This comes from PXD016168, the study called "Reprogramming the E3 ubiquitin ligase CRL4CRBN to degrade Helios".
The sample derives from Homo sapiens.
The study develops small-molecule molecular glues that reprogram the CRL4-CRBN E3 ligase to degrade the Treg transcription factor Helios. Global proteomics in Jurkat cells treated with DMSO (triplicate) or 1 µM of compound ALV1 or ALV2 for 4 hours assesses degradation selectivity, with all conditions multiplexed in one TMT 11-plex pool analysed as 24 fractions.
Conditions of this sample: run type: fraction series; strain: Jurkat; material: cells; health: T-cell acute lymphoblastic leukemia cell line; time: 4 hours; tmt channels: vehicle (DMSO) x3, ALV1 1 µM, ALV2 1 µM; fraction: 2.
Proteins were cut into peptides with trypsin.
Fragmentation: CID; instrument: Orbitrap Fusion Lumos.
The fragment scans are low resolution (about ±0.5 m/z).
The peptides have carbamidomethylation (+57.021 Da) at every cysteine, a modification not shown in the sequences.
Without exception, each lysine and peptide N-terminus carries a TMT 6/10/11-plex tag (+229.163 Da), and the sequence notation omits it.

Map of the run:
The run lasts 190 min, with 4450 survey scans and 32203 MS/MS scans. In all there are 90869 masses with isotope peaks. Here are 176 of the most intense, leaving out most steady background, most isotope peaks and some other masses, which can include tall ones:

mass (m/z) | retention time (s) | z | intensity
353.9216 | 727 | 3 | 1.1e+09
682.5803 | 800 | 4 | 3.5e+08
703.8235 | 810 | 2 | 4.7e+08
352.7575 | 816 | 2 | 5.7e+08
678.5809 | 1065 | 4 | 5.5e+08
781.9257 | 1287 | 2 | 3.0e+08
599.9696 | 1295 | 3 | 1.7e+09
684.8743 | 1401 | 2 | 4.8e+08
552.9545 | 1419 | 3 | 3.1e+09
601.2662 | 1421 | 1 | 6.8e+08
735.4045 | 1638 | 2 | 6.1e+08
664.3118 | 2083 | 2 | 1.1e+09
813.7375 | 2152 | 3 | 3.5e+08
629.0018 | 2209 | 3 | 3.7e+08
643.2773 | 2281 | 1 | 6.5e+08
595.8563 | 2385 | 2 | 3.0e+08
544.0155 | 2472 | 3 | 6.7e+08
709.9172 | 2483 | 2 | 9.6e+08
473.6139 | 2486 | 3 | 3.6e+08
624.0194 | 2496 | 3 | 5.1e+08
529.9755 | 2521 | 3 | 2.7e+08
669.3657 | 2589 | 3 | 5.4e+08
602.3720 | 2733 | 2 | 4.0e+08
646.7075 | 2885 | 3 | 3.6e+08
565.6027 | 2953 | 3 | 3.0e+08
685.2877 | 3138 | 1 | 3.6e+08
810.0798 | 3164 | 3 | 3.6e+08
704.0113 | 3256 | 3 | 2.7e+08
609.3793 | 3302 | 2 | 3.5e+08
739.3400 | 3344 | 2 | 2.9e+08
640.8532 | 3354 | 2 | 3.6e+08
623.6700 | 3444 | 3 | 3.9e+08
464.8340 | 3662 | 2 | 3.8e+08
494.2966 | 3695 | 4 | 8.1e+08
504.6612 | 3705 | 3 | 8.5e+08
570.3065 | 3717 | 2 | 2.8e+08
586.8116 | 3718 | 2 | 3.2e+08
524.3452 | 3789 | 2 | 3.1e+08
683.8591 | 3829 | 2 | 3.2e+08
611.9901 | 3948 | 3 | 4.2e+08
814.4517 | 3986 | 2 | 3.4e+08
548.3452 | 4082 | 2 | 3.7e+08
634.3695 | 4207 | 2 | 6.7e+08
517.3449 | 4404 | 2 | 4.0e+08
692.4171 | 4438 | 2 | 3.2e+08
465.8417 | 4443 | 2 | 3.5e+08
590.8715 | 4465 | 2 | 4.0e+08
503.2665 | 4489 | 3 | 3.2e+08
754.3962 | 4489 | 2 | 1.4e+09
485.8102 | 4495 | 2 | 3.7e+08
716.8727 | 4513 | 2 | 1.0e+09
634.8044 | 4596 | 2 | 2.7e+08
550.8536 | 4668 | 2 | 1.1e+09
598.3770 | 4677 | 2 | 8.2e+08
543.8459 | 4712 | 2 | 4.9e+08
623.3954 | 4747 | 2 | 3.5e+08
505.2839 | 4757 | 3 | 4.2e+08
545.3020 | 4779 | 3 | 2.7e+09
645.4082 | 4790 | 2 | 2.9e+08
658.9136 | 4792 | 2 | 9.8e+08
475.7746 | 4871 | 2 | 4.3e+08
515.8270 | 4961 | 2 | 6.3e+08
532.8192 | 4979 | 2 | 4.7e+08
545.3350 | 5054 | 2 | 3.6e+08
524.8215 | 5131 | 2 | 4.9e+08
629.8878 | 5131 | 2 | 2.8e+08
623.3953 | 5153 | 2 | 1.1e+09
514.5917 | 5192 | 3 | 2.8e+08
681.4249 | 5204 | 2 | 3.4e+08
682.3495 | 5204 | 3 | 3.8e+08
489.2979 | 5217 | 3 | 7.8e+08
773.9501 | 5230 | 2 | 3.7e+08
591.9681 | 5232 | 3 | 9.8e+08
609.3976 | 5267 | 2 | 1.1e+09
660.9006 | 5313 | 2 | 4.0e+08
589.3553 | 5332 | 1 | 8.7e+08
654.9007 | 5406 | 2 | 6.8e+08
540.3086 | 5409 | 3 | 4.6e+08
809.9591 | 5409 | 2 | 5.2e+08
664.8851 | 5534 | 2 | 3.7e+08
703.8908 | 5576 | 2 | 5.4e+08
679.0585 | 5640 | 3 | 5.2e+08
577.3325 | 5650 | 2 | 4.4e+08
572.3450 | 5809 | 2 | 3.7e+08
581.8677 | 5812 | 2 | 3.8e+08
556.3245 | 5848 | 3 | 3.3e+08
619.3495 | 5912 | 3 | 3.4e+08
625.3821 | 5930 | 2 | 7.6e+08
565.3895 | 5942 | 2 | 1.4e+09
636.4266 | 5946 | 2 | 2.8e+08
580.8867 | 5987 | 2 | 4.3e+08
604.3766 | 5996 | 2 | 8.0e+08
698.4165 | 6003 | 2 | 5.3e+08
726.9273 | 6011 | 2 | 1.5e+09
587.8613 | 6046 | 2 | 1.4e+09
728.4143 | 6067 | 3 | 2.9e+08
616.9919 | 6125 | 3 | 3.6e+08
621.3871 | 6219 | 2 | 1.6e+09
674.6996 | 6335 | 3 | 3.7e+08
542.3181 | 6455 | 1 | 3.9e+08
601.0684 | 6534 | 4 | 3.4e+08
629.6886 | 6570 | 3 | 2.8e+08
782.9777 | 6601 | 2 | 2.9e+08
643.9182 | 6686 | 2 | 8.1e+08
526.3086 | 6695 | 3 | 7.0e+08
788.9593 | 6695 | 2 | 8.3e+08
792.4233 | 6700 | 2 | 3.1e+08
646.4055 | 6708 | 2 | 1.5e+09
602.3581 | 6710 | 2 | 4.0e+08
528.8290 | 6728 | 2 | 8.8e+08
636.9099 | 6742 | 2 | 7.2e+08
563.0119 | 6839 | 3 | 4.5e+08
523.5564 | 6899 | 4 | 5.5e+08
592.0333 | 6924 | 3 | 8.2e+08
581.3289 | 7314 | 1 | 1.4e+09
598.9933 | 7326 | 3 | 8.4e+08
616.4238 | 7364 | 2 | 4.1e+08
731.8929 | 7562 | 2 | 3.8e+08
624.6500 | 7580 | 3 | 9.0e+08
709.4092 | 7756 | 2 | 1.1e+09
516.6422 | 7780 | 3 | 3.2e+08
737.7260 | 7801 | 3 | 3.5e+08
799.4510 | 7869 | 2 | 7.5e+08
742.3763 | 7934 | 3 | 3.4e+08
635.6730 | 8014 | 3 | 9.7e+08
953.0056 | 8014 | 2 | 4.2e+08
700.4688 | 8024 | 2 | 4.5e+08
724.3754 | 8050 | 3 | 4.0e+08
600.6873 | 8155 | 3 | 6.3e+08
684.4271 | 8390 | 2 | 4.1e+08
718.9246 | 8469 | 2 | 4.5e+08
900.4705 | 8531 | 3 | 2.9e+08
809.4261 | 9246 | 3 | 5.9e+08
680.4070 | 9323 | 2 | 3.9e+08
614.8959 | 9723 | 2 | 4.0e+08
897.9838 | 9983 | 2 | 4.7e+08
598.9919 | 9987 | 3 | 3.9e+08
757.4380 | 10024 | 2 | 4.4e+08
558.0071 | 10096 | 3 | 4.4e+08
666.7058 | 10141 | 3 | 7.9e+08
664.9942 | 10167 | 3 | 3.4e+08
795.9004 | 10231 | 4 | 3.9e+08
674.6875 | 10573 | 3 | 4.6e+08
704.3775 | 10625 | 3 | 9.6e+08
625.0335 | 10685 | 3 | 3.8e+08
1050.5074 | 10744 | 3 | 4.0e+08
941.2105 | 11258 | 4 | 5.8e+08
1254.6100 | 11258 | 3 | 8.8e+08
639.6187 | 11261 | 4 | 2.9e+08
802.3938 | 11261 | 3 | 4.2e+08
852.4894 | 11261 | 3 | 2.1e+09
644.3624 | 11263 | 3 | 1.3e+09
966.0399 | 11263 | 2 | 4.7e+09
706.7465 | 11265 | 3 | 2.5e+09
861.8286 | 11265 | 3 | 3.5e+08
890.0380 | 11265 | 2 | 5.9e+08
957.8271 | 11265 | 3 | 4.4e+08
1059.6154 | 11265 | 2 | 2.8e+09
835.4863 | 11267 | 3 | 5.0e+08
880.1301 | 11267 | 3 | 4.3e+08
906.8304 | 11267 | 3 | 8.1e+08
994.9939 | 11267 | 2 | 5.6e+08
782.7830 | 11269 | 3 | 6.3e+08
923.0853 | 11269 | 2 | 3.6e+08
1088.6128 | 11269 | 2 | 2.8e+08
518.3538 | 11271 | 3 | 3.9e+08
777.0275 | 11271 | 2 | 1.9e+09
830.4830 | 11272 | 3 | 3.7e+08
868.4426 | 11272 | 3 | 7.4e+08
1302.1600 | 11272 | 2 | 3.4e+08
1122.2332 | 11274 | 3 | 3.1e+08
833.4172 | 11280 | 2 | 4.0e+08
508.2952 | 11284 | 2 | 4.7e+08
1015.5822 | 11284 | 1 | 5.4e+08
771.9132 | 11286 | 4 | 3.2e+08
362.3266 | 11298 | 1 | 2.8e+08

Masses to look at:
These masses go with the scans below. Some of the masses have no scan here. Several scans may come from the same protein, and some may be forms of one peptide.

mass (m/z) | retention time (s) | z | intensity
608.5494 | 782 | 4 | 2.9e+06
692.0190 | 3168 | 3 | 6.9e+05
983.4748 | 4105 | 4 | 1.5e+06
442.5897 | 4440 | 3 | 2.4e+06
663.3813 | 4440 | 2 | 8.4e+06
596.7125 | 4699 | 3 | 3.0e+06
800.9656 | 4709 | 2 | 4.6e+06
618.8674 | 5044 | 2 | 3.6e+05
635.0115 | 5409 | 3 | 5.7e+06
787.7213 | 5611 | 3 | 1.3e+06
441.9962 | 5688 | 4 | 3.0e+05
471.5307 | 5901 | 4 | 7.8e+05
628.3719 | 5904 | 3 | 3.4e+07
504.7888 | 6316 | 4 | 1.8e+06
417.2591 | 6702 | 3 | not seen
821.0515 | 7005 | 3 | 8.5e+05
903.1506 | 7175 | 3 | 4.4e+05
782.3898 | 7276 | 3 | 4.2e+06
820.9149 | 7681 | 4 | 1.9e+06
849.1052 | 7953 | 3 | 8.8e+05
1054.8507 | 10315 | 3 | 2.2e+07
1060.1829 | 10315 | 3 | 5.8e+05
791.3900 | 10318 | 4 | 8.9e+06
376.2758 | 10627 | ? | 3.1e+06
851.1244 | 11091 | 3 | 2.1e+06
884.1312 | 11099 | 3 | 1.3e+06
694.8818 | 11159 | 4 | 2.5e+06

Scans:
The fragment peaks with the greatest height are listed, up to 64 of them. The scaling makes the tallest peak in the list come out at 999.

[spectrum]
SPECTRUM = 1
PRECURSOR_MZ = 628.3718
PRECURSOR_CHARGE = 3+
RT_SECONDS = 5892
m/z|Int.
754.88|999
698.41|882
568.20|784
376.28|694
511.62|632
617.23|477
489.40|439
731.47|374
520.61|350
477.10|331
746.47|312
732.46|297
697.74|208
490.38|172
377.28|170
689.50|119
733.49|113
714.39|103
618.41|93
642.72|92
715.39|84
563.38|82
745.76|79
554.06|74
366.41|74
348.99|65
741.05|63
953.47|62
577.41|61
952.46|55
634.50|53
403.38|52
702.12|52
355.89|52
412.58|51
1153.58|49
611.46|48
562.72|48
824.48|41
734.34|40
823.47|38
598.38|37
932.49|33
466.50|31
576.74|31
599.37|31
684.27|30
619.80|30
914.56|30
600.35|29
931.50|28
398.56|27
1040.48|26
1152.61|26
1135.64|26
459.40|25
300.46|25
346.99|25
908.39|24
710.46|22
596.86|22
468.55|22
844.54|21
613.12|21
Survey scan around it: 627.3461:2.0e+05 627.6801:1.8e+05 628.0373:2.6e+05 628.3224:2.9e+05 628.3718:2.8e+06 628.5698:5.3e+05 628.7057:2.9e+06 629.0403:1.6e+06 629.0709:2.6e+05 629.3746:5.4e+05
Ions assigned:
- y1, 376.28
- y1 13C, 377.28
- y6 2+, 466.50
- b6 2+, 477.10
- y2, 489.40
- y2 13C, 490.38
- b7 2+, 520.61
- y3, 617.23
- y3 13C, 618.41
- b10 2+, 697.74
- b4, 710.46
- y4-NH3, 714.39
- y4, 731.47
- b11 2+, 754.88
- b5, 823.47
- y5, 844.54
- y6, 931.50
- b6, 952.46
- b8, 1152.61
Interpretation: IHETIESINQLK
Conf.: very high, 99%

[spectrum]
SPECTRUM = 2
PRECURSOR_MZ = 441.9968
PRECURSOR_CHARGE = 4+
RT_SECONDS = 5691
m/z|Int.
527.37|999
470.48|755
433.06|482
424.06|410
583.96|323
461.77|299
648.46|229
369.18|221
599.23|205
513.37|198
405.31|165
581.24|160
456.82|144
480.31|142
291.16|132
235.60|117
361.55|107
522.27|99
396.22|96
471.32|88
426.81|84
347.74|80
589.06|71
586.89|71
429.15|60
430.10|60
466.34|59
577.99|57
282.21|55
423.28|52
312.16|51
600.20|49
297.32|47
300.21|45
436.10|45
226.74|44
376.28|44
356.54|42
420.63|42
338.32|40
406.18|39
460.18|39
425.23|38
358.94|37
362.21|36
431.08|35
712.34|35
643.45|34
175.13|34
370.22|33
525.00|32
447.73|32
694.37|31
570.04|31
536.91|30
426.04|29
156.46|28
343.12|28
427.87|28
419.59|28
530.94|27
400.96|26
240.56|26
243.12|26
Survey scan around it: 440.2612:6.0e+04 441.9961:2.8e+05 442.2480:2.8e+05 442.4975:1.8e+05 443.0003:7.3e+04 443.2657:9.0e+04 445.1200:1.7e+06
Ions assigned:
- y1, 175.13
- y4 2+, 235.60
- y2, 312.16
- y3, 369.18
- y3 13C, 370.22
- b5 2+, 405.31
- b6-H2O 2+, 461.77
- y4 or b6 2+, 470.48
- b2, 480.31
- y9-H2O 2+, 513.37
- y9 2+, 522.27
- b7 2+, 527.37
- y5-H2O, 581.24
- b8 2+, 583.96
- y5, 599.23
- y5 13C, 600.20
- b9 2+, 648.46
- y6, 712.34
Interpretation: LHLESMLLETGHR
Conf.: very high, 99%

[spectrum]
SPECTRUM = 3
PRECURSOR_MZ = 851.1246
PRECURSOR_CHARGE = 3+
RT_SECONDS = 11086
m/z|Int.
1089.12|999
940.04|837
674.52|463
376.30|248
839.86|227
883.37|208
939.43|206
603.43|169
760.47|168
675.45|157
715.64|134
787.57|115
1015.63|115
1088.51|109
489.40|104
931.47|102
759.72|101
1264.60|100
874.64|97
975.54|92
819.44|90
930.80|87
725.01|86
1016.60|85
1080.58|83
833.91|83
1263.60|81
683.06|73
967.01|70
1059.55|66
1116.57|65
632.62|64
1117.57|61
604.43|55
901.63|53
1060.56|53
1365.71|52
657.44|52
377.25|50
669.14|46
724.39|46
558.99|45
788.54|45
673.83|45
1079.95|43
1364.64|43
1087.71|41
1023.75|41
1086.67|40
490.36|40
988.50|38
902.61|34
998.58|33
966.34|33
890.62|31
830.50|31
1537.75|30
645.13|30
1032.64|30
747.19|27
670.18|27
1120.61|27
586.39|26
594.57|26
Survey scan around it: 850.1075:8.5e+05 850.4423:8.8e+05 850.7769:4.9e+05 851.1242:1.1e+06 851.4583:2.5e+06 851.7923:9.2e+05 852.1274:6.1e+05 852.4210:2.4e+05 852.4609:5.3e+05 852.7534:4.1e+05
Ions assigned:
- y1, 376.30
- y1 13C, 377.25
- y2, 489.40
- y2 13C, 490.36
- y3-NH3, 586.39
- y9 2+, 594.57
- y3, 603.43
- y3 13C, 604.43
- y10 2+, 645.13
- y4-NH3, 657.44
- b10-H2O 2+, 673.83
- y4, 674.52
- y4 13C, 675.45
- b10 2+, 683.06
- b11-H2O 2+, 724.39
- y12 2+, 747.19
- y5, 787.57
- y5 13C, 788.54
- y14 2+, 839.86
- b14 2+, 883.37
- y6, 901.63
- y6 13C, 902.61
- b15 2+, 939.43
- b6, 988.50
- y7-NH3, 998.58
- y7, 1015.63
- y7 13C, 1016.60
- b7, 1059.55
- b7 13C, 1060.56
- y8, 1086.67
- b18 2+ or a8, 1088.51
- b8, 1116.57
- b9, 1263.60
- b10, 1364.64
Interpretation: WETLNDAGFTTANNIANLK
Conf.: very high, 99%

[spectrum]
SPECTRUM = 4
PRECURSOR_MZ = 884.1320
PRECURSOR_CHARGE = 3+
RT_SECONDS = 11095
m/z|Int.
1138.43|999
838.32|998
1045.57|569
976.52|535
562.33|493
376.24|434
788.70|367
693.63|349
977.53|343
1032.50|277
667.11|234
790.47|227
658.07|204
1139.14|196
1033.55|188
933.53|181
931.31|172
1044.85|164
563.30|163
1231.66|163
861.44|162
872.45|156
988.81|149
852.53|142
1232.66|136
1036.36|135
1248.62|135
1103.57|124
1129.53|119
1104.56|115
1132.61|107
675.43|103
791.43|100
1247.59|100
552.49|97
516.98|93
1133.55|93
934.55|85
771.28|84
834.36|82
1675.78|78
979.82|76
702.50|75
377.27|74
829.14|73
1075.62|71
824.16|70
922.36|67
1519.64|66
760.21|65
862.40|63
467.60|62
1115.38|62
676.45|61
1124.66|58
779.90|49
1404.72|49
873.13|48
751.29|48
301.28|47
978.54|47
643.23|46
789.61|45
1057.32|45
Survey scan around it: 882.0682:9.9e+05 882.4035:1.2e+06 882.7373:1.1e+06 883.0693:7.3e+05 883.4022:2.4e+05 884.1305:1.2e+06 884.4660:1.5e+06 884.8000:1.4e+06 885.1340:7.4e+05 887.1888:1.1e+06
Ions assigned:
- b1, 301.28
- y1, 376.24
- y1 13C, 377.27
- b8 2+, 516.98
- b9 2+, 552.49
- y2, 562.33
- y2 13C, 563.30
- b11-H2O 2+, 658.07
- b11 2+, 667.11
- y3, 675.43
- b12-H2O 2+, 693.63
- b12 2+, 702.50
- b14 2+, 788.70
- y4, 790.47
- y4 13C, 791.43
- b15-H2O 2+, 829.14
- b6, 834.36
- b15 2+, 838.32
- y5, 861.44
- y5 13C, 862.40
- b17 2+, 931.31
- b7, 933.53
- b7 13C, 934.55
- y6, 976.52
- y6 13C, 977.53
- b18 2+, 988.81
- b8, 1032.50
- b8 13C, 1033.55
- b19 2+, 1044.85
- y7, 1075.62
- b9, 1103.57
- b20-H2O 2+ or b20-NH3 2+, 1129.53
- y8, 1132.61
- y8 13C, 1133.55
- b20 2+, 1138.43
- b10, 1231.66
- b10 13C, 1232.66
- y9, 1247.59
Interpretation: APTGYDVVAQTADGVDADLWK
Conf.: very high, 99%

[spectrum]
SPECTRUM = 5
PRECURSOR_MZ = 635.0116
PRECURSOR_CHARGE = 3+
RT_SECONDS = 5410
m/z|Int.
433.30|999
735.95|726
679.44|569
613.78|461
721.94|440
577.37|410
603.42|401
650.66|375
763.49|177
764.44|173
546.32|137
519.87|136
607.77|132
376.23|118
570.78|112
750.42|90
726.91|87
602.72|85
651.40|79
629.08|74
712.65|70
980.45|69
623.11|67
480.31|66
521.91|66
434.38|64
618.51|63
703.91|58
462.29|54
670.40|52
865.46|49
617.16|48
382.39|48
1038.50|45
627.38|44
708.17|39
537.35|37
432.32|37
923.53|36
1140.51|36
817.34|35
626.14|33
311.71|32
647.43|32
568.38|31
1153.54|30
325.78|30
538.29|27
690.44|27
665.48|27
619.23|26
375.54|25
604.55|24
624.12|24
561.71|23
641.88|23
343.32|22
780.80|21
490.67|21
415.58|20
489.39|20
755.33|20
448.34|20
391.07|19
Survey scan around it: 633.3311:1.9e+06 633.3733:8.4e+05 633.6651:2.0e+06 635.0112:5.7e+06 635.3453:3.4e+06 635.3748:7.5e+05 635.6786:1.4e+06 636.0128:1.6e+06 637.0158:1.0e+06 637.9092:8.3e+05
Ions assigned:
- b1, 343.32
- y1, 376.23
- y2, 433.30
- y2 13C, 434.38
- b2, 480.31
- b7 2+, 519.87
- b3, 537.35
- y3, 546.32
- y8 2+, 570.78
- b8 2+, 577.37
- y4, 603.42
- y4 13C, 604.55
- y9 2+, 627.38
- b9 2+, 650.66
- b10 2+, 679.44
- b11-H2O 2+, 726.91
- b11 2+, 735.95
- y5, 750.42
- b5, 763.49
- y6, 865.46
- b6, 923.53
- y7, 980.45
- b7, 1038.50
- y8, 1140.51
- b8, 1153.54
Interpretation: LHGILCDDM(ox)GLGK
Conf.: very high, 99%

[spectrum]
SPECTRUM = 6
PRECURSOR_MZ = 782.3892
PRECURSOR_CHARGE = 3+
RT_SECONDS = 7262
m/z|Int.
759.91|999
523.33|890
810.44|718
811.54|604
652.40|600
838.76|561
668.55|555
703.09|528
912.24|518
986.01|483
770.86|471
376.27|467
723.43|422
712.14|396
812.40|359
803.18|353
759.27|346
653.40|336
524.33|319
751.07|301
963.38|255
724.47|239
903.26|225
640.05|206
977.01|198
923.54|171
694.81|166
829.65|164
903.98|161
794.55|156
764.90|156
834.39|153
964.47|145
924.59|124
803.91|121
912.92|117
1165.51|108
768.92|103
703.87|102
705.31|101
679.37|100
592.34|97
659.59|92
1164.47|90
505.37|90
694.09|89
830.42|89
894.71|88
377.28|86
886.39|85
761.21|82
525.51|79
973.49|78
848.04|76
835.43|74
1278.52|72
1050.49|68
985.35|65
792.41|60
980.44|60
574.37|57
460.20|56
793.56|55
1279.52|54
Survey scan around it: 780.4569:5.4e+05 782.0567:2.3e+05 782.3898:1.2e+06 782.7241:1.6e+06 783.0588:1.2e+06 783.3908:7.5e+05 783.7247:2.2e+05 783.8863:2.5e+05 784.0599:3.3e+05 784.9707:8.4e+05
Ions assigned:
- y1, 376.27
- y1 13C, 377.28
- b2, 460.20
- y2-H2O, 505.37
- y2, 523.33
- y2 13C, 524.33
- b3, 574.37
- b9 2+ or y10-NH3 2+, 640.05
- y3, 652.40
- y3 13C, 653.40
- b10 2+, 668.55
- b11-H2O 2+, 703.09
- b4, 705.31
- b11 2+, 712.14
- y4, 723.43
- y4 13C, 724.47
- y5-H2O, 792.41
- y5, 810.44
- b5, 834.39
- b5 13C, 835.43
- y14 2+, 886.39
- b15 2+, 912.24
- y6, 923.54
- y6 13C, 924.59
- b6, 963.38
- b6 13C, 964.47
- b16 2+, 985.35
- b7, 1050.49
- b8, 1164.47
- b9, 1278.52
- b9 13C, 1279.52
Interpretation: VMNMEESNNGSLSAEFK
Conf.: very high, 99%

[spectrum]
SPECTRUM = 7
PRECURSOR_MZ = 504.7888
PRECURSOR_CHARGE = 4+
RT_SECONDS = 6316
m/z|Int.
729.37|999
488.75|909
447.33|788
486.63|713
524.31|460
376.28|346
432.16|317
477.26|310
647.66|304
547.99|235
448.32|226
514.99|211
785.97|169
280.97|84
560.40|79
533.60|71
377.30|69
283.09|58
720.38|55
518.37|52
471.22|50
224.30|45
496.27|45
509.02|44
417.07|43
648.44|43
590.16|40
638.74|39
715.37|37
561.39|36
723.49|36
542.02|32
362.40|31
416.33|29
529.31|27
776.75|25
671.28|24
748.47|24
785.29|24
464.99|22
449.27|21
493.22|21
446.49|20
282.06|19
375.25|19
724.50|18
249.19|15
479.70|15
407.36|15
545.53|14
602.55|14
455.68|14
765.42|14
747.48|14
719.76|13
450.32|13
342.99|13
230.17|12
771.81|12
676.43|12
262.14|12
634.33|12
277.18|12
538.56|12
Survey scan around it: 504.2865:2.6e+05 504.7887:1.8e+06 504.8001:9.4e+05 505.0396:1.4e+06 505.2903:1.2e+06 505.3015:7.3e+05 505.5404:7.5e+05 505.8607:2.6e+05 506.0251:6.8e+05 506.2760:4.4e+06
Ions assigned:
- y3 2+, 280.97
- y1, 376.28
- y1 13C, 377.30
- b2, 416.33
- b9 3+, 432.16
- y2, 447.33
- y2 13C, 448.32
- b6 2+, 464.99
- b10 3+, 486.63
- b11 3+ or b7-H2O 2+, 524.31
- b3, 529.31
- b12 3+, 547.99
- y3, 560.40
- y3 13C, 561.39
- b9 2+, 647.66
- y4, 723.49
- y4 13C, 724.50
- b10 2+, 729.37
Interpretation: SVIFHN(deam)HLDYLAK
Conf.: high, 95%

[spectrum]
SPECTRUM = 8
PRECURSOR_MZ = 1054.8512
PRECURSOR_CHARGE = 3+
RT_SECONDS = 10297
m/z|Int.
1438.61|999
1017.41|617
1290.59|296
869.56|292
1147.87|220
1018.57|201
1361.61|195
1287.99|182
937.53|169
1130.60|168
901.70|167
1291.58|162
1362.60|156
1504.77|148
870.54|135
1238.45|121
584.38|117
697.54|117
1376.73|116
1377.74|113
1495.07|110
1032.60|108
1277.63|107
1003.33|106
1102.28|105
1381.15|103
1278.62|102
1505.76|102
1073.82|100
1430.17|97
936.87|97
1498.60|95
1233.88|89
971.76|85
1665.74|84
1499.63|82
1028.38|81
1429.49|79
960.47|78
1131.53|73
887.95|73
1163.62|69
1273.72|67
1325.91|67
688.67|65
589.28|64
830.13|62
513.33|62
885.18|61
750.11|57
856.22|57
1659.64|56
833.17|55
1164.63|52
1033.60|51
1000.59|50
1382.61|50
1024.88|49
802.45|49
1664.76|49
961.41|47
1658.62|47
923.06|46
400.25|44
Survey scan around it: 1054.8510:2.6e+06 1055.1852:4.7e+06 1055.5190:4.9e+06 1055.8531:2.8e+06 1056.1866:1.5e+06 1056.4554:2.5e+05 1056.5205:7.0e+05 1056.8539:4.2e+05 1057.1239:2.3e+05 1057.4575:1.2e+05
Ions assigned:
- b2, 400.25
- b3, 513.33
- b4, 584.38
- y5, 589.28
- b5, 697.54
- y14 2+, 750.11
- y7, 802.45
- y15 2+, 830.13
- b13 2+, 833.17
- b7, 869.56
- b7 13C, 870.54
- b14 2+, 901.70
- b15 2+, 936.87
- y9, 960.47
- y9 13C, 961.41
- y10, 1017.41
- y10 13C, 1018.57
- b8, 1032.60
- b8 13C, 1033.60
- b17 2+, 1073.82
- b18 2+, 1102.28
- y11, 1130.60
- y11 13C, 1131.53
- y20 2+, 1147.87
- b9, 1163.62
- b9 13C, 1164.63
- y22 2+, 1233.88
- b21 2+, 1238.45
- b10, 1277.63
- b10 13C, 1278.62
- b22 2+, 1287.99
- y12, 1290.59
- y12 13C, 1291.58
- y13, 1361.61
- y13 13C, 1362.60
- b11, 1376.73
- b11 13C, 1377.74
- b24 2+, 1381.15
- y25 2+, 1382.61
- y26 2+ or b25 2+, 1438.61
- b26 2+, 1495.07
- y14, 1498.60
- y14 13C, 1499.63
- b12, 1504.77
- b12 13C, 1505.76
- y15, 1658.62
- y15 13C, 1659.64
- b13, 1664.76
Interpretation: GLLALGDYMNVQCHACIGGTNVGEDIR
Conf.: very high, 99%

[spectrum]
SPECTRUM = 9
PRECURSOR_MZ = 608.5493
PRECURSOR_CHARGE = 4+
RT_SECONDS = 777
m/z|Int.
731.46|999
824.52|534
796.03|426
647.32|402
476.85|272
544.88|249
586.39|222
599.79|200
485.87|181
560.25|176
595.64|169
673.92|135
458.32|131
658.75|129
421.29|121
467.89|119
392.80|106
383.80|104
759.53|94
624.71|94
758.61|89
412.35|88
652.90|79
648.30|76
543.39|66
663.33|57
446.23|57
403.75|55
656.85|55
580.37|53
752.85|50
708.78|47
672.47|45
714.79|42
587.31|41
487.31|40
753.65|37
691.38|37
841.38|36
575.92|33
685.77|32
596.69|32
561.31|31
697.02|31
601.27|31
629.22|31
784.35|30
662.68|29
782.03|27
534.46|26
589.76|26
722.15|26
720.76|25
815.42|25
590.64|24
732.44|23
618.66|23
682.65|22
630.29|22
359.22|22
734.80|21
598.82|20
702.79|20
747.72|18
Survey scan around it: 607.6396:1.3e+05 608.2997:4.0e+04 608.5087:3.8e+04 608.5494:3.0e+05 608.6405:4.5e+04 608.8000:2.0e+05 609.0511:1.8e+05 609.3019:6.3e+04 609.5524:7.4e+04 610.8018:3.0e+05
Ions assigned:
- y3, 359.22
- y7 2+, 392.80
- y8 2+, 421.29
- y4, 446.23
- b2, 458.32
- y9-H2O 2+, 476.85
- y9 2+, 485.87
- b6 2+, 544.88
- y5, 560.25
- y5 13C, 561.31
- y6, 647.32
- y6 13C, 648.30
- y16 3+, 658.75
- b8 2+, 673.92
- b9 2+, 731.46
- y7, 784.35
- b10 2+, 796.03
- b11 2+, 824.52
- y8, 841.38
Interpretation: IDASKN(deam)EEDEGHSNSSPR
Conf.: very high, 98%

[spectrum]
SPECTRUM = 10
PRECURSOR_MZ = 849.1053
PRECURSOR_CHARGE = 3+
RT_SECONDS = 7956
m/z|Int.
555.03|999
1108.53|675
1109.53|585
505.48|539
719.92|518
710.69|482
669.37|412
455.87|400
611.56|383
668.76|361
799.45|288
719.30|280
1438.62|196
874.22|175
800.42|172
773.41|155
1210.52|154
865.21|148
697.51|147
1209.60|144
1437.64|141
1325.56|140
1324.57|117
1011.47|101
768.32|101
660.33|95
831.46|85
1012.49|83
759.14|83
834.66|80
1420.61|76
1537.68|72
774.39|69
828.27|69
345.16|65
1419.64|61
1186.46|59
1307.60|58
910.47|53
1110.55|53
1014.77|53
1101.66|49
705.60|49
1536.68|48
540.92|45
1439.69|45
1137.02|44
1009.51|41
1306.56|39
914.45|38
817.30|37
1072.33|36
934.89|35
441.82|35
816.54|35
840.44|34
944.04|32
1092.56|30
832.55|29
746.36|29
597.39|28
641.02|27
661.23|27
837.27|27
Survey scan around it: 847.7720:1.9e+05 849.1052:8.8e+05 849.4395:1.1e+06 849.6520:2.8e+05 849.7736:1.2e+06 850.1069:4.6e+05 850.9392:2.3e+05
Ions assigned:
- b1, 345.16
- b6 2+, 455.87
- b7 2+, 505.48
- y10 2+ or b8 2+, 555.03
- b9 2+, 611.56
- b10 2+, 668.76
- y13 2+ or b11 2+, 719.30
- b12-H2O 2+, 759.14
- b12 2+, 768.32
- b5, 773.41
- b5 13C, 774.39
- y7, 799.45
- y7 13C, 800.42
- b13 2+, 816.54
- b14-H2O 2+ or b14-NH3 2+, 865.21
- b14 2+, 874.22
- b6, 910.47
- y8, 914.45
- b7, 1009.51
- y9, 1011.47
- y9 13C, 1012.49
- b17 2+, 1014.77
- y10 or b8, 1108.53
- b19 2+, 1137.02
- y11, 1209.60
- y12-H2O, 1306.56
- y12-NH3, 1307.60
- y12, 1324.57
- y13 or b11, 1437.64
- y14, 1536.68
Interpretation: N(deam)GEEIHVVLDTPPDPALDEVR
Conf.: high, 85%

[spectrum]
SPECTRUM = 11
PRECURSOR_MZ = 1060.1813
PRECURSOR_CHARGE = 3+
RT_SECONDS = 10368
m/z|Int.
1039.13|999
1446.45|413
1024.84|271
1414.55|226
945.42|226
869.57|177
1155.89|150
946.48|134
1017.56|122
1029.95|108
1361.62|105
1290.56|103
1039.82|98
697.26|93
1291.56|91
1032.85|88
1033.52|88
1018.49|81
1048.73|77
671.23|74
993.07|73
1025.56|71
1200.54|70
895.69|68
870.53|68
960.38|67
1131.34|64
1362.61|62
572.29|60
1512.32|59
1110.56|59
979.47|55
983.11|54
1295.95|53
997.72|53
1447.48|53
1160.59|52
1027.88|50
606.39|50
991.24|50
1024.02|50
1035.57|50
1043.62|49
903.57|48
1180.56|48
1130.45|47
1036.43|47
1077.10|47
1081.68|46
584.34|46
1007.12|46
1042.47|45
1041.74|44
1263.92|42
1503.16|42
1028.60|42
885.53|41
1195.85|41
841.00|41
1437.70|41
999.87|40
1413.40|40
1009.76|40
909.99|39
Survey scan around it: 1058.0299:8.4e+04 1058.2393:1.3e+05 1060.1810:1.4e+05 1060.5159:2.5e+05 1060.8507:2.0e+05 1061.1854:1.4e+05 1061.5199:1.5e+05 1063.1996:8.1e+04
Compared with scan 8, the neutral mass is about 15.99 Da heavier. Shared peaks include scan 8's b4, b7, b8, y9, y10, y11, y12 and y13. Shifted by that mass, divided by the ion's charge: that scan's b13 2+ to 841.00, b17 2+ to 1081.68, y20 2+ to 1155.89.
Ions assigned:
- y5-NH3, 572.29
- b4, 584.34
- b5 or b11 2+, 697.26
- b13 2+, 841.00
- b7, 869.57
- b7 13C, 870.53
- y8, 903.57
- b15 2+, 945.42
- y9, 960.38
- y10, 1017.56
- y10 13C, 1018.49
- b16 2+, 1024.84
- b8, 1032.85
- b17 2+, 1081.68
- y11, 1130.45
- y20 2+, 1155.89
- y12, 1290.56
- y12 13C, 1291.56
- y13, 1361.62
- y13 13C, 1362.61
- b25 2+, 1446.45
Interpretation: GLLALGDYM(ox)NVQCHACIGGTNVGEDIR
Conf.: very high, 99%

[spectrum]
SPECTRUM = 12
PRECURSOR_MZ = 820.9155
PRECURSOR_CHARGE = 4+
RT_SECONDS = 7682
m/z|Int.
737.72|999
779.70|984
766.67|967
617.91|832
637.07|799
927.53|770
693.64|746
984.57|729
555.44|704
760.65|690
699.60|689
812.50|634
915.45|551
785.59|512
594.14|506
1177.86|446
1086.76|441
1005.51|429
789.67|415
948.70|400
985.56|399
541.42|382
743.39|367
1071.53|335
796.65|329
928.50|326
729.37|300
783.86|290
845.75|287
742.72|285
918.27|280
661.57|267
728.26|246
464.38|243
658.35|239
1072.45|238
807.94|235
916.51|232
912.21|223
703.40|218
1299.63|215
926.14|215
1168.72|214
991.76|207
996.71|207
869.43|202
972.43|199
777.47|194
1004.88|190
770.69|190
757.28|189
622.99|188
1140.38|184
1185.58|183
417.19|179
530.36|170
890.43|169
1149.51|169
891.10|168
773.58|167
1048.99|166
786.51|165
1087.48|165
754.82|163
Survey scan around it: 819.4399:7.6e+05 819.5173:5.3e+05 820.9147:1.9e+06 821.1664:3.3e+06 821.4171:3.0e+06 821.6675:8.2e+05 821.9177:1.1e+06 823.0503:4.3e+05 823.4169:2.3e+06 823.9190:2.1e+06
Ions assigned:
- y3, 417.19
- y8 2+, 464.38
- y4, 530.36
- b8 2+, 555.44
- b14 3+, 594.14
- b15 3+, 617.91
- b9 2+, 637.07
- y5, 658.35
- b16 3+, 661.57
- b10 2+, 693.64
- b17 3+, 699.60
- b4, 703.40
- y6, 729.37
- b18 3+, 737.72
- b19 3+, 766.67
- y21 3+, 770.69
- b20 3+, 785.59
- y22 3+, 789.67
- b6, 915.45
- b6 13C, 916.51
- b15 2+, 926.14
- y8, 927.53
- y8 13C, 928.50
- y18 2+, 948.70
- b7, 972.43
- y9, 984.57
- y9 13C, 985.56
- b16 2+, 991.76
- y19 2+, 1005.51
- b17 2+, 1048.99
- y10, 1071.53
- y10 13C, 1072.45
- y20 2+, 1086.76
- b19 2+, 1149.51
- b20-H2O 2+ or y11-NH3, 1168.72
- b20 2+, 1177.86
- y11, 1185.58
- y12, 1299.63
Interpretation: LSWSPDGHYLVSAHAMNNSGPTAQIIER
Conf.: very high, 99%

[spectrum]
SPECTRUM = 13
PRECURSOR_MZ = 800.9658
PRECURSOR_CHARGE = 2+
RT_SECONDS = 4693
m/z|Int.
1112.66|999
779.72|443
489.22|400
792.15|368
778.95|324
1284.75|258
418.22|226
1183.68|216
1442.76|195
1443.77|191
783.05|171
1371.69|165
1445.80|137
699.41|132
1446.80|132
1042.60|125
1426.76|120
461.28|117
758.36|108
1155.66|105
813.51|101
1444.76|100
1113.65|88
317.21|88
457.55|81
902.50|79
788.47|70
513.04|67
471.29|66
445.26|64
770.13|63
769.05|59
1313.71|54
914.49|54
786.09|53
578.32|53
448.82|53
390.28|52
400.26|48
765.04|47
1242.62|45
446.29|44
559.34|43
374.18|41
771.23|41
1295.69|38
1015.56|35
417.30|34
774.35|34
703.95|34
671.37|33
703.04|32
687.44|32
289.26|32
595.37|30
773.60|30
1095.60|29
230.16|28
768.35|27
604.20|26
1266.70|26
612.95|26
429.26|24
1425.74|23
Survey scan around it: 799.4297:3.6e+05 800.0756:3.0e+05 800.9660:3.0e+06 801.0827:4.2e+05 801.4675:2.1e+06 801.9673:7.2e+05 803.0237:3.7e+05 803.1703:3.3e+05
Ions assigned:
- a1, 289.26
- b1, 317.21
- a2, 390.28
- b2-H2O, 400.26
- b2, 418.22
- y4-NH3, 429.26
- y4, 446.29
- a3, 461.28
- b3-H2O, 471.29
- b3, 489.22
- y5, 559.34
- a5, 671.37
- y6, 687.44
- b5, 699.41
- y7, 788.47
- prec-H2O 2+, 792.15
- b6, 813.51
- y8, 902.50
- b7, 914.49
- y9, 1015.56
- b8, 1042.60
- y10-NH3, 1095.60
- y10, 1112.66
- y10 13C, 1113.65
- b9, 1155.66
- y11, 1183.68
- b10, 1242.62
- y12-H2O, 1266.70
- y12, 1284.75
- b11-H2O, 1295.69
- b11, 1313.71
- b12, 1426.76
Interpretation: STAPLNTQISALR
Conf.: very high, 99%

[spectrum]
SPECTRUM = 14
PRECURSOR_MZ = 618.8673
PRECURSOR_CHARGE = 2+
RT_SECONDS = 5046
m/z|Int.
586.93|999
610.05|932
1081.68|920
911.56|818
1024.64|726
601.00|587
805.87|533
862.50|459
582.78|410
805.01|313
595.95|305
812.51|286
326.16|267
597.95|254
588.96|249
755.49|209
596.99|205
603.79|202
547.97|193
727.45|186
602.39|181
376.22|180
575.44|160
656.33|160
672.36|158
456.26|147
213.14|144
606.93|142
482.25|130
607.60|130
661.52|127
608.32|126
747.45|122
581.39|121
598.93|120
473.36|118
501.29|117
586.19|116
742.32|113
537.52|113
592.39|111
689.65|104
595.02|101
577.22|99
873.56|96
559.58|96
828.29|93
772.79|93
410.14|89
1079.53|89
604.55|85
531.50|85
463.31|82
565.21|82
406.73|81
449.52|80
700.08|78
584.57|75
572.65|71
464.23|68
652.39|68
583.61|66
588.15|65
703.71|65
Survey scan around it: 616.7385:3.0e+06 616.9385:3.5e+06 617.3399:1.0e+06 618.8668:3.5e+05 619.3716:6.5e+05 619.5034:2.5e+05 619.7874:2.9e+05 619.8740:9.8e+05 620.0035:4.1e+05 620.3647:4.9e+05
Ions assigned:
- y2, 213.14
- y3, 326.16
- y5, 482.25
- y6, 581.39
- prec-H2O 2+, 610.05
- b4, 656.33
- a5, 727.45
- b5, 755.49
- b6, 812.51
- b7, 911.56
- b8, 1024.64
- b9, 1081.68
Interpretation: VNVNVGVLGH
Conf.: very high, 99%

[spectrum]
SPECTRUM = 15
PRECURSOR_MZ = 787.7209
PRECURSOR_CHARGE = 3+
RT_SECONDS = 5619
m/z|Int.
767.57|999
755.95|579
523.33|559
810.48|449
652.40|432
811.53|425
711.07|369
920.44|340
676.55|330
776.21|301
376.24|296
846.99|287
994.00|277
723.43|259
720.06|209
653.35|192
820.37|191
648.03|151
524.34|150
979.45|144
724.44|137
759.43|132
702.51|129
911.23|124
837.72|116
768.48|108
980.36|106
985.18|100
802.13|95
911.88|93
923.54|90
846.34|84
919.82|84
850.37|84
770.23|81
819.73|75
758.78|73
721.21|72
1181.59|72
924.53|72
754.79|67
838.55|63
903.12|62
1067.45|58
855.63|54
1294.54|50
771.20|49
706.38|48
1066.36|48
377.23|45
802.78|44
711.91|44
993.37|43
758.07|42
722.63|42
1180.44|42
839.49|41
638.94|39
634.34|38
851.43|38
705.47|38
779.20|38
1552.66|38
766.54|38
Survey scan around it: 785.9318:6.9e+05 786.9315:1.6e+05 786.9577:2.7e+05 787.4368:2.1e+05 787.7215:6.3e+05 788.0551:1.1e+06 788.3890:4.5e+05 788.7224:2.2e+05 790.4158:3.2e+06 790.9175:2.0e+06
Against scan 6, this peptide measures about 16.00 Da heavier. The peaks in common include that scan's y1, y2, y3, y4, y5 and y6. Shifted by that mass: that scan's b5 to 850.37, b6 to 979.45, b7 to 1066.36, b8 to 1180.44, b9 to 1294.54.
Ions assigned:
- y1, 376.24
- y1 13C, 377.23
- y2, 523.33
- y2 13C, 524.34
- y3-H2O, 634.34
- b9-H2O 2+, 638.94
- b9 2+, 648.03
- y3, 652.40
- y3 13C, 653.35
- b10 2+, 676.55
- y4-H2O, 705.47
- y4-NH3, 706.38
- b11-H2O 2+, 711.07
- b11 2+, 720.06
- y4, 723.43
- y4 13C, 724.44
- b12-H2O 2+, 767.57
- b12 2+, 776.21
- y5, 810.48
- b14-H2O 2+, 846.34
- b5, 850.37
- b5 13C, 851.43
- b14 2+, 855.63
- b15 2+, 919.82
- y6, 923.54
- b6, 979.45
- b6 13C, 980.36
- b16 2+, 993.37
- b7, 1066.36
- y8, 1067.45
- b8, 1180.44
- y9, 1181.59
- b9, 1294.54
Interpretation: VM(ox)NMEESNNGSLSAEFK
Conf.: low, 55%
Other possibilities: VMNM(ox)EESNNGSLSAEFK [low, 40%]

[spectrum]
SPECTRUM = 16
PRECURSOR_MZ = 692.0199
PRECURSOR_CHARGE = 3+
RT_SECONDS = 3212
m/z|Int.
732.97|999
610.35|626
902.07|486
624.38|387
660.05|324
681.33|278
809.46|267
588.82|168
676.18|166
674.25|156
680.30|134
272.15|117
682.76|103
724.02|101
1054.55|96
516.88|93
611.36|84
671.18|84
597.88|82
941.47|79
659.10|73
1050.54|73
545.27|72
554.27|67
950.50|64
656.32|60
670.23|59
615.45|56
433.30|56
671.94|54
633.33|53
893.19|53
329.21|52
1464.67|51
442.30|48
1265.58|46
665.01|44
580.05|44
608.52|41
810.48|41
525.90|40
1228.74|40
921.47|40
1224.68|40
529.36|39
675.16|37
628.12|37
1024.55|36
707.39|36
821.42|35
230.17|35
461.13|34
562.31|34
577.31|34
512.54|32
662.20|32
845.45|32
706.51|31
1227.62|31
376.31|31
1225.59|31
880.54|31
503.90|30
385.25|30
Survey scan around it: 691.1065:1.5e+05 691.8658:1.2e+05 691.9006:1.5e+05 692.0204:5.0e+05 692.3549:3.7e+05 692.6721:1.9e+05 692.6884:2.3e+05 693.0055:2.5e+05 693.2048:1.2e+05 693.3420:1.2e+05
Ions assigned:
- y2, 272.15
- y3, 385.25
- b8-H2O 2+, 545.27
- b8 2+, 554.27
- b9-H2O 2+, 588.82
- b9 2+, 597.88
- y5, 610.35
- y5 13C, 611.36
- b10-H2O 2+, 624.38
- b10 2+, 633.33
- y13-H2O 2+ or y13-NH3 2+, 676.18
- y6, 681.33
- b12-H2O 2+, 724.02
- b12 2+, 732.97
- y7, 809.46
- y7 13C, 810.48
- b14 2+, 845.45
- y8, 880.54
- b15 2+, 902.07
- b6, 921.47
- b16-H2O 2+, 941.47
- y10, 1024.55
- b7, 1050.54
- b10, 1265.58
- b12, 1464.67
Interpretation: LM(ox)SENTEGSAQAPQLPR
Conf.: very high, 99%

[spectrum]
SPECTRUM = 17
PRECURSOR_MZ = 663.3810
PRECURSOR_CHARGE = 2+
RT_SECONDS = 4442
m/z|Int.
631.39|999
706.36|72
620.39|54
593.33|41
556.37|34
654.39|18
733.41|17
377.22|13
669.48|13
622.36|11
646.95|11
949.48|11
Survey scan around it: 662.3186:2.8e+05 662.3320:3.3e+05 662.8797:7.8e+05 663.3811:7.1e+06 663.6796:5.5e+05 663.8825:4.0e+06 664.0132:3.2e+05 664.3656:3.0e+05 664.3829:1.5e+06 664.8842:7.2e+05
Ions assigned:
- b1, 377.22
- b3, 593.33
- y3, 620.39
- b4, 706.36
Interpretation: FSEIPM(ox)K
Conf.: high, 90%

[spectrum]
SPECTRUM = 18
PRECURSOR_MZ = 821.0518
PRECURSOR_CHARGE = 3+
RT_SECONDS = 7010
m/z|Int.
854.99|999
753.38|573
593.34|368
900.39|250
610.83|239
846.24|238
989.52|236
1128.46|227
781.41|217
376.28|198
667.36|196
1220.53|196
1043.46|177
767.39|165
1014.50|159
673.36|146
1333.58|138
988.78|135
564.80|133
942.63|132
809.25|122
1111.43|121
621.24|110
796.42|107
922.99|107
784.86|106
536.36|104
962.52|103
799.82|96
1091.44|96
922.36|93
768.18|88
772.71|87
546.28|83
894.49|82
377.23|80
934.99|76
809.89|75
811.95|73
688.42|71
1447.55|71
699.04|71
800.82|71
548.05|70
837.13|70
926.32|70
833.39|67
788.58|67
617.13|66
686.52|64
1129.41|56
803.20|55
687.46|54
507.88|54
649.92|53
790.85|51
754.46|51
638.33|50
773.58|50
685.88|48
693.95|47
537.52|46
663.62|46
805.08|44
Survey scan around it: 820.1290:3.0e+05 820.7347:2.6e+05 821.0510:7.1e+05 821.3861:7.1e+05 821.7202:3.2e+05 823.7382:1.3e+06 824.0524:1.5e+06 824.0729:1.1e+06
Ions assigned:
- y1, 376.28
- y6 2+, 507.88
- y2, 536.36
- y2 13C, 537.52
- b7 2+, 546.28
- y7 2+, 564.80
- y3, 593.34
- b8 2+, 610.83
- y8 2+, 621.24
- b9 2+, 667.36
- b4, 673.36
- y9 2+, 685.88
- y4, 753.38
- y4 13C, 754.46
- b11 2+, 781.41
- b5, 833.39
- b12 2+, 854.99
- y5, 900.39
- b13 2+, 934.99
- b6, 962.52
- y6, 1014.50
- b15 2+, 1043.46
- b7, 1091.44
- y7-NH3, 1111.43
- y7, 1128.46
- y7 13C, 1129.41
- b8, 1220.53
- b9, 1333.58
- b10, 1447.55
Interpretation: IMAQCEEEINNFCGCK
Conf.: very high, 99%

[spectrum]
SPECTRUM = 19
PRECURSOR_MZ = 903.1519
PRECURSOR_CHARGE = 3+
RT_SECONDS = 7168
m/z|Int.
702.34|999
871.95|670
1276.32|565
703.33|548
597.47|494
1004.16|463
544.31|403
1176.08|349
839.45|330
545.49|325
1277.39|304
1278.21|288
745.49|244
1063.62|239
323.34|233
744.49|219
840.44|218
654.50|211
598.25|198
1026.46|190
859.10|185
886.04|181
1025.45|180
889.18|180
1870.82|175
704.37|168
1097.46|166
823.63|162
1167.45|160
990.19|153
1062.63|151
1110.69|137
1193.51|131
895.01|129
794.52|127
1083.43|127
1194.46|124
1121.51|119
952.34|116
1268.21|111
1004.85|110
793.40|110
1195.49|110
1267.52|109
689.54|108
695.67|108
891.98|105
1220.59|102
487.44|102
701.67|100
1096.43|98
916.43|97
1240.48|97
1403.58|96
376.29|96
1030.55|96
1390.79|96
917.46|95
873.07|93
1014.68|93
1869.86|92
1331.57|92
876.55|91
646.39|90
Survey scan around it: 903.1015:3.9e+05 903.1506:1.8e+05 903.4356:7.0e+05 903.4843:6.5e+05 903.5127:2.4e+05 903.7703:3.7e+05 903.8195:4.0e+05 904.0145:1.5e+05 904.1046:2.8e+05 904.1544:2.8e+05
Ions assigned:
- y3 2+, 323.34
- y1, 376.29
- y10 2+, 695.67
- y12 2+, 794.52
- b9, 1063.62
Interpretation: EMGSATSVAGVVNGESLEDIRK
Conf.: low, 55%

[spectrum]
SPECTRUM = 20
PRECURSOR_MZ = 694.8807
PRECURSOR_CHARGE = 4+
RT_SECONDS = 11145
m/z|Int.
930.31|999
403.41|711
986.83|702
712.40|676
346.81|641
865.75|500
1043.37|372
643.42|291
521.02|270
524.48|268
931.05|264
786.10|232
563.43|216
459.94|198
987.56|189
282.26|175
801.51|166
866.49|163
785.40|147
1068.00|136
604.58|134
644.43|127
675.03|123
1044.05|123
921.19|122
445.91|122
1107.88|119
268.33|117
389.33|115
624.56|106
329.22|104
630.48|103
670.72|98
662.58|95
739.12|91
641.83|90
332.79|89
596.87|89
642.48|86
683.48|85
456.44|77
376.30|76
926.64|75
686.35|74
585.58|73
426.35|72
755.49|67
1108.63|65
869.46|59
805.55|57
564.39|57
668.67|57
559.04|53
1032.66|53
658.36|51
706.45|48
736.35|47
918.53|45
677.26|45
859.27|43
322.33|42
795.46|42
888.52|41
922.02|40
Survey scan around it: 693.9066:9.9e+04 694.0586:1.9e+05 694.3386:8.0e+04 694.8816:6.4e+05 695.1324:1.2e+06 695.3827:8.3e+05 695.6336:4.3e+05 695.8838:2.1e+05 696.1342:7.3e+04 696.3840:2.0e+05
Ions assigned:
- b3 2+, 282.26
- b1, 329.22
- b4 2+, 346.81
- b5 2+, 403.41
- b2, 426.35
- b6 2+, 459.94
- y9 2+, 521.02
- b7 2+, 524.48
- b3, 563.43
- b3 13C, 564.39
- y10 2+, 585.58
- b8 2+, 604.58
- y11 2+, 641.83
- y6, 658.36
- y12-H2O 2+, 683.48
- y7, 755.49
- y13 2+, 785.40
- b5, 805.55
- y14 2+, 865.75
- b6, 918.53
- y15-H2O 2+, 921.19
- y15 2+, 930.31
- y16 2+, 986.83
- y17 2+, 1043.37
- y18 2+ or b16-H2O 2+, 1107.88
Interpretation: VPHELIECWTLEERPLLGSLR
Conf.: very high, 99%

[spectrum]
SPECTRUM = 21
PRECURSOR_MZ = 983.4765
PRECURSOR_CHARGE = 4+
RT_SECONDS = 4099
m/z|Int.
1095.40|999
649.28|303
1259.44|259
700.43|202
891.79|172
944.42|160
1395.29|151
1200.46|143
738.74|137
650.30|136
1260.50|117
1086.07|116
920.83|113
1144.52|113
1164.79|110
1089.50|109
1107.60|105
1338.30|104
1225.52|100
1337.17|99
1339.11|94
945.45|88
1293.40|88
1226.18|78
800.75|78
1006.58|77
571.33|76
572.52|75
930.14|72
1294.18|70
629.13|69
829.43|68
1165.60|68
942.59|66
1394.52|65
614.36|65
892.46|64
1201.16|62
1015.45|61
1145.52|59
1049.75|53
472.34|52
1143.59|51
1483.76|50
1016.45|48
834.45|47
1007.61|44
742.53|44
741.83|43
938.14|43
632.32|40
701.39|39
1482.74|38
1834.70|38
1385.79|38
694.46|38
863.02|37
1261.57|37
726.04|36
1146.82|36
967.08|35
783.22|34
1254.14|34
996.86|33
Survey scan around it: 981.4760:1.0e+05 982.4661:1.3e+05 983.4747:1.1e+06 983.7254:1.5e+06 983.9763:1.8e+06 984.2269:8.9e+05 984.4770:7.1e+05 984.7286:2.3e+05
Ions assigned:
- b2, 472.34
- b3, 571.33
- y6-NH3, 632.32
- y6, 649.28
- y6 13C, 650.30
- b4, 700.43
- b4 13C, 701.39
- y15 3+, 738.74
- y11 2+, 741.83
- b5, 829.43
- y20 3+, 891.79
- y12 2+, 920.83
- b6, 944.42
- b6 13C, 945.45
- y7, 1006.58
- y7 13C, 1007.61
- b7, 1015.45
- b7 13C, 1016.45
- y14 2+, 1049.75
- y8, 1143.59
- b8, 1144.52
- b8 13C, 1145.52
- y16 2+, 1164.79
- y17 2+, 1200.46
- b18 2+, 1225.52
- b9, 1259.44
- b9 13C, 1260.50
- y19 2+, 1293.40
- b20 2+, 1338.30
- y11, 1482.74
Interpretation: NQVEEDAEDSGEADDEEKPEIHKPGQNSF
Conf.: very high, 99%

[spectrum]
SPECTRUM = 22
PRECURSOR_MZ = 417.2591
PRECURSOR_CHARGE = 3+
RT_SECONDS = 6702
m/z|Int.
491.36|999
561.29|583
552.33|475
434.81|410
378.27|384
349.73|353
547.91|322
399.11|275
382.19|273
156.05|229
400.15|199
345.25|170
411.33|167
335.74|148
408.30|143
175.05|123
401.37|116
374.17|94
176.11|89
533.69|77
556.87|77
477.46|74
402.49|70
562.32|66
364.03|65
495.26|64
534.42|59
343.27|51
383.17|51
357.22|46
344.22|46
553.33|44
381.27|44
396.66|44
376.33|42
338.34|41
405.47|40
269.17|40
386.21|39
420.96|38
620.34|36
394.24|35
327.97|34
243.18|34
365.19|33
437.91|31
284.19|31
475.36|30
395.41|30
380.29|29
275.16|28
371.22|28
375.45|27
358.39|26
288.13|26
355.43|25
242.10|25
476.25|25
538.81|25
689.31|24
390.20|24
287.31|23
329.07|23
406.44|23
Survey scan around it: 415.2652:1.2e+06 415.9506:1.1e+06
Ions assigned:
- y1, 156.05
- y2, 269.17
- b1, 343.27
- y6 2+, 345.25
- b4 2+, 349.73
- b5 2+, 378.27
- y3, 382.19
- y3 13C, 383.17
- prec-H2O 3+, 411.33
- b6 2+, 434.81
- b7 2+, 491.36
- y4, 495.26
- b8 2+, 547.91
- y5, 552.33
- y5 13C, 553.33
- b3, 561.29
- b3 13C, 562.32
- y6, 689.31
Interpretation: LAFHGILLH
Conf.: very high, 99%

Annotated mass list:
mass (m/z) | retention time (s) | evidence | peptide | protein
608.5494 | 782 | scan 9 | IDASKN(deam)EEDEGHSNSSPR | HNRNPD
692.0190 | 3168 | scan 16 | LM(ox)SENTEGSAQAPQLPR | MAP4K5
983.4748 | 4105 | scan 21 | NQVEEDAEDSGEADDEEKPEIHKPGQNSF | WDHD1
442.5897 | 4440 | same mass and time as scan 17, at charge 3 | FSEIPM(ox)K | SMARCD2
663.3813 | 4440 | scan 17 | FSEIPM(ox)K | SMARCD2
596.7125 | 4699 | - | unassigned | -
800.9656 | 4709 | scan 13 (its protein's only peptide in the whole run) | STAPLNTQISALR | BCL9 (rests on one peptide)
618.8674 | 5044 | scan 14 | VNVNVGVLGH | EEFSEC
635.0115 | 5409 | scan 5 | LHGILCDDM(ox)GLGK | BTAF1
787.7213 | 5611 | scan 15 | VM(ox)NMEESNNGSLSAEFK (site uncertain) | STAT3
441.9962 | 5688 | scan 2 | LHLESMLLETGHR | CINP
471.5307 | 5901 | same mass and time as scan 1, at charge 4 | IHETIESINQLK | SMARCD2 (or a close relative)
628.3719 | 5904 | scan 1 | IHETIESINQLK | SMARCD2 (or a close relative)
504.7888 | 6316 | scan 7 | SVIFHN(deam)HLDYLAK | WDHD1
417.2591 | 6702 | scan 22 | LAFHGILLH | EEFSEC
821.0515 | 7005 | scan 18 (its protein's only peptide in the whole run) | IMAQCEEEINNFCGCK | KIAA0232 (rests on one peptide)
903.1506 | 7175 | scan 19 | EMGSATSVAGVVNGESLEDIRK (uncertain) | HIRA, if the peptide is right
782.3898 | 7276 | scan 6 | VMNMEESNNGSLSAEFK | STAT3
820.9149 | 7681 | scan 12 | LSWSPDGHYLVSAHAMNNSGPTAQIIER | HIRA
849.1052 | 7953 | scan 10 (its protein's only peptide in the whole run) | N(deam)GEEIHVVLDTPPDPALDEVR | PIK3CG (rests on one peptide)
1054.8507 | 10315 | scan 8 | GLLALGDYMNVQCHACIGGTNVGEDIR | EIF4A3
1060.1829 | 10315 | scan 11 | GLLALGDYM(ox)NVQCHACIGGTNVGEDIR | EIF4A3
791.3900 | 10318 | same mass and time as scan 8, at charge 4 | GLLALGDYMNVQCHACIGGTNVGEDIR | EIF4A3
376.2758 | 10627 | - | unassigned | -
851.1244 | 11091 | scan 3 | WETLNDAGFTTANNIANLK | CINP
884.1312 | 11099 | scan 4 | APTGYDVVAQTADGVDADLWK | MVB12B
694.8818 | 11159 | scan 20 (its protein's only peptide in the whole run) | VPHELIECWTLEERPLLGSLR | KCTD18 (rests on one peptide)

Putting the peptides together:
- Scans 1 and 17: 2 peptides of SWI/SNF-related matrix-associated actin-dependent regulator of chromatin subfamily D member 2 (SMARCD2, Q92925). These scans cover residues 370-376 and 440-451 of its 531 residues. 1 of the peptides could also come from a close relative.
- Scans 2 and 3: 2 peptides of Cyclin-dependent kinase 2-interacting protein (CINP, Q9BW66). These scans cover residues 37-55 and 198-210 of its 212 residues.
- Scans 7 and 21: 2 peptides of WD repeat and HMG-box DNA-binding protein 1 (WDHD1, O75717). These scans cover residues 732-744 and 859-887 of its 1129 residues.
- Scans 14 and 22: 2 peptides of Selenocysteine-specific elongation factor (EEFSEC, P57772). These scans cover residues 6-15 and 444-452 of its 596 residues.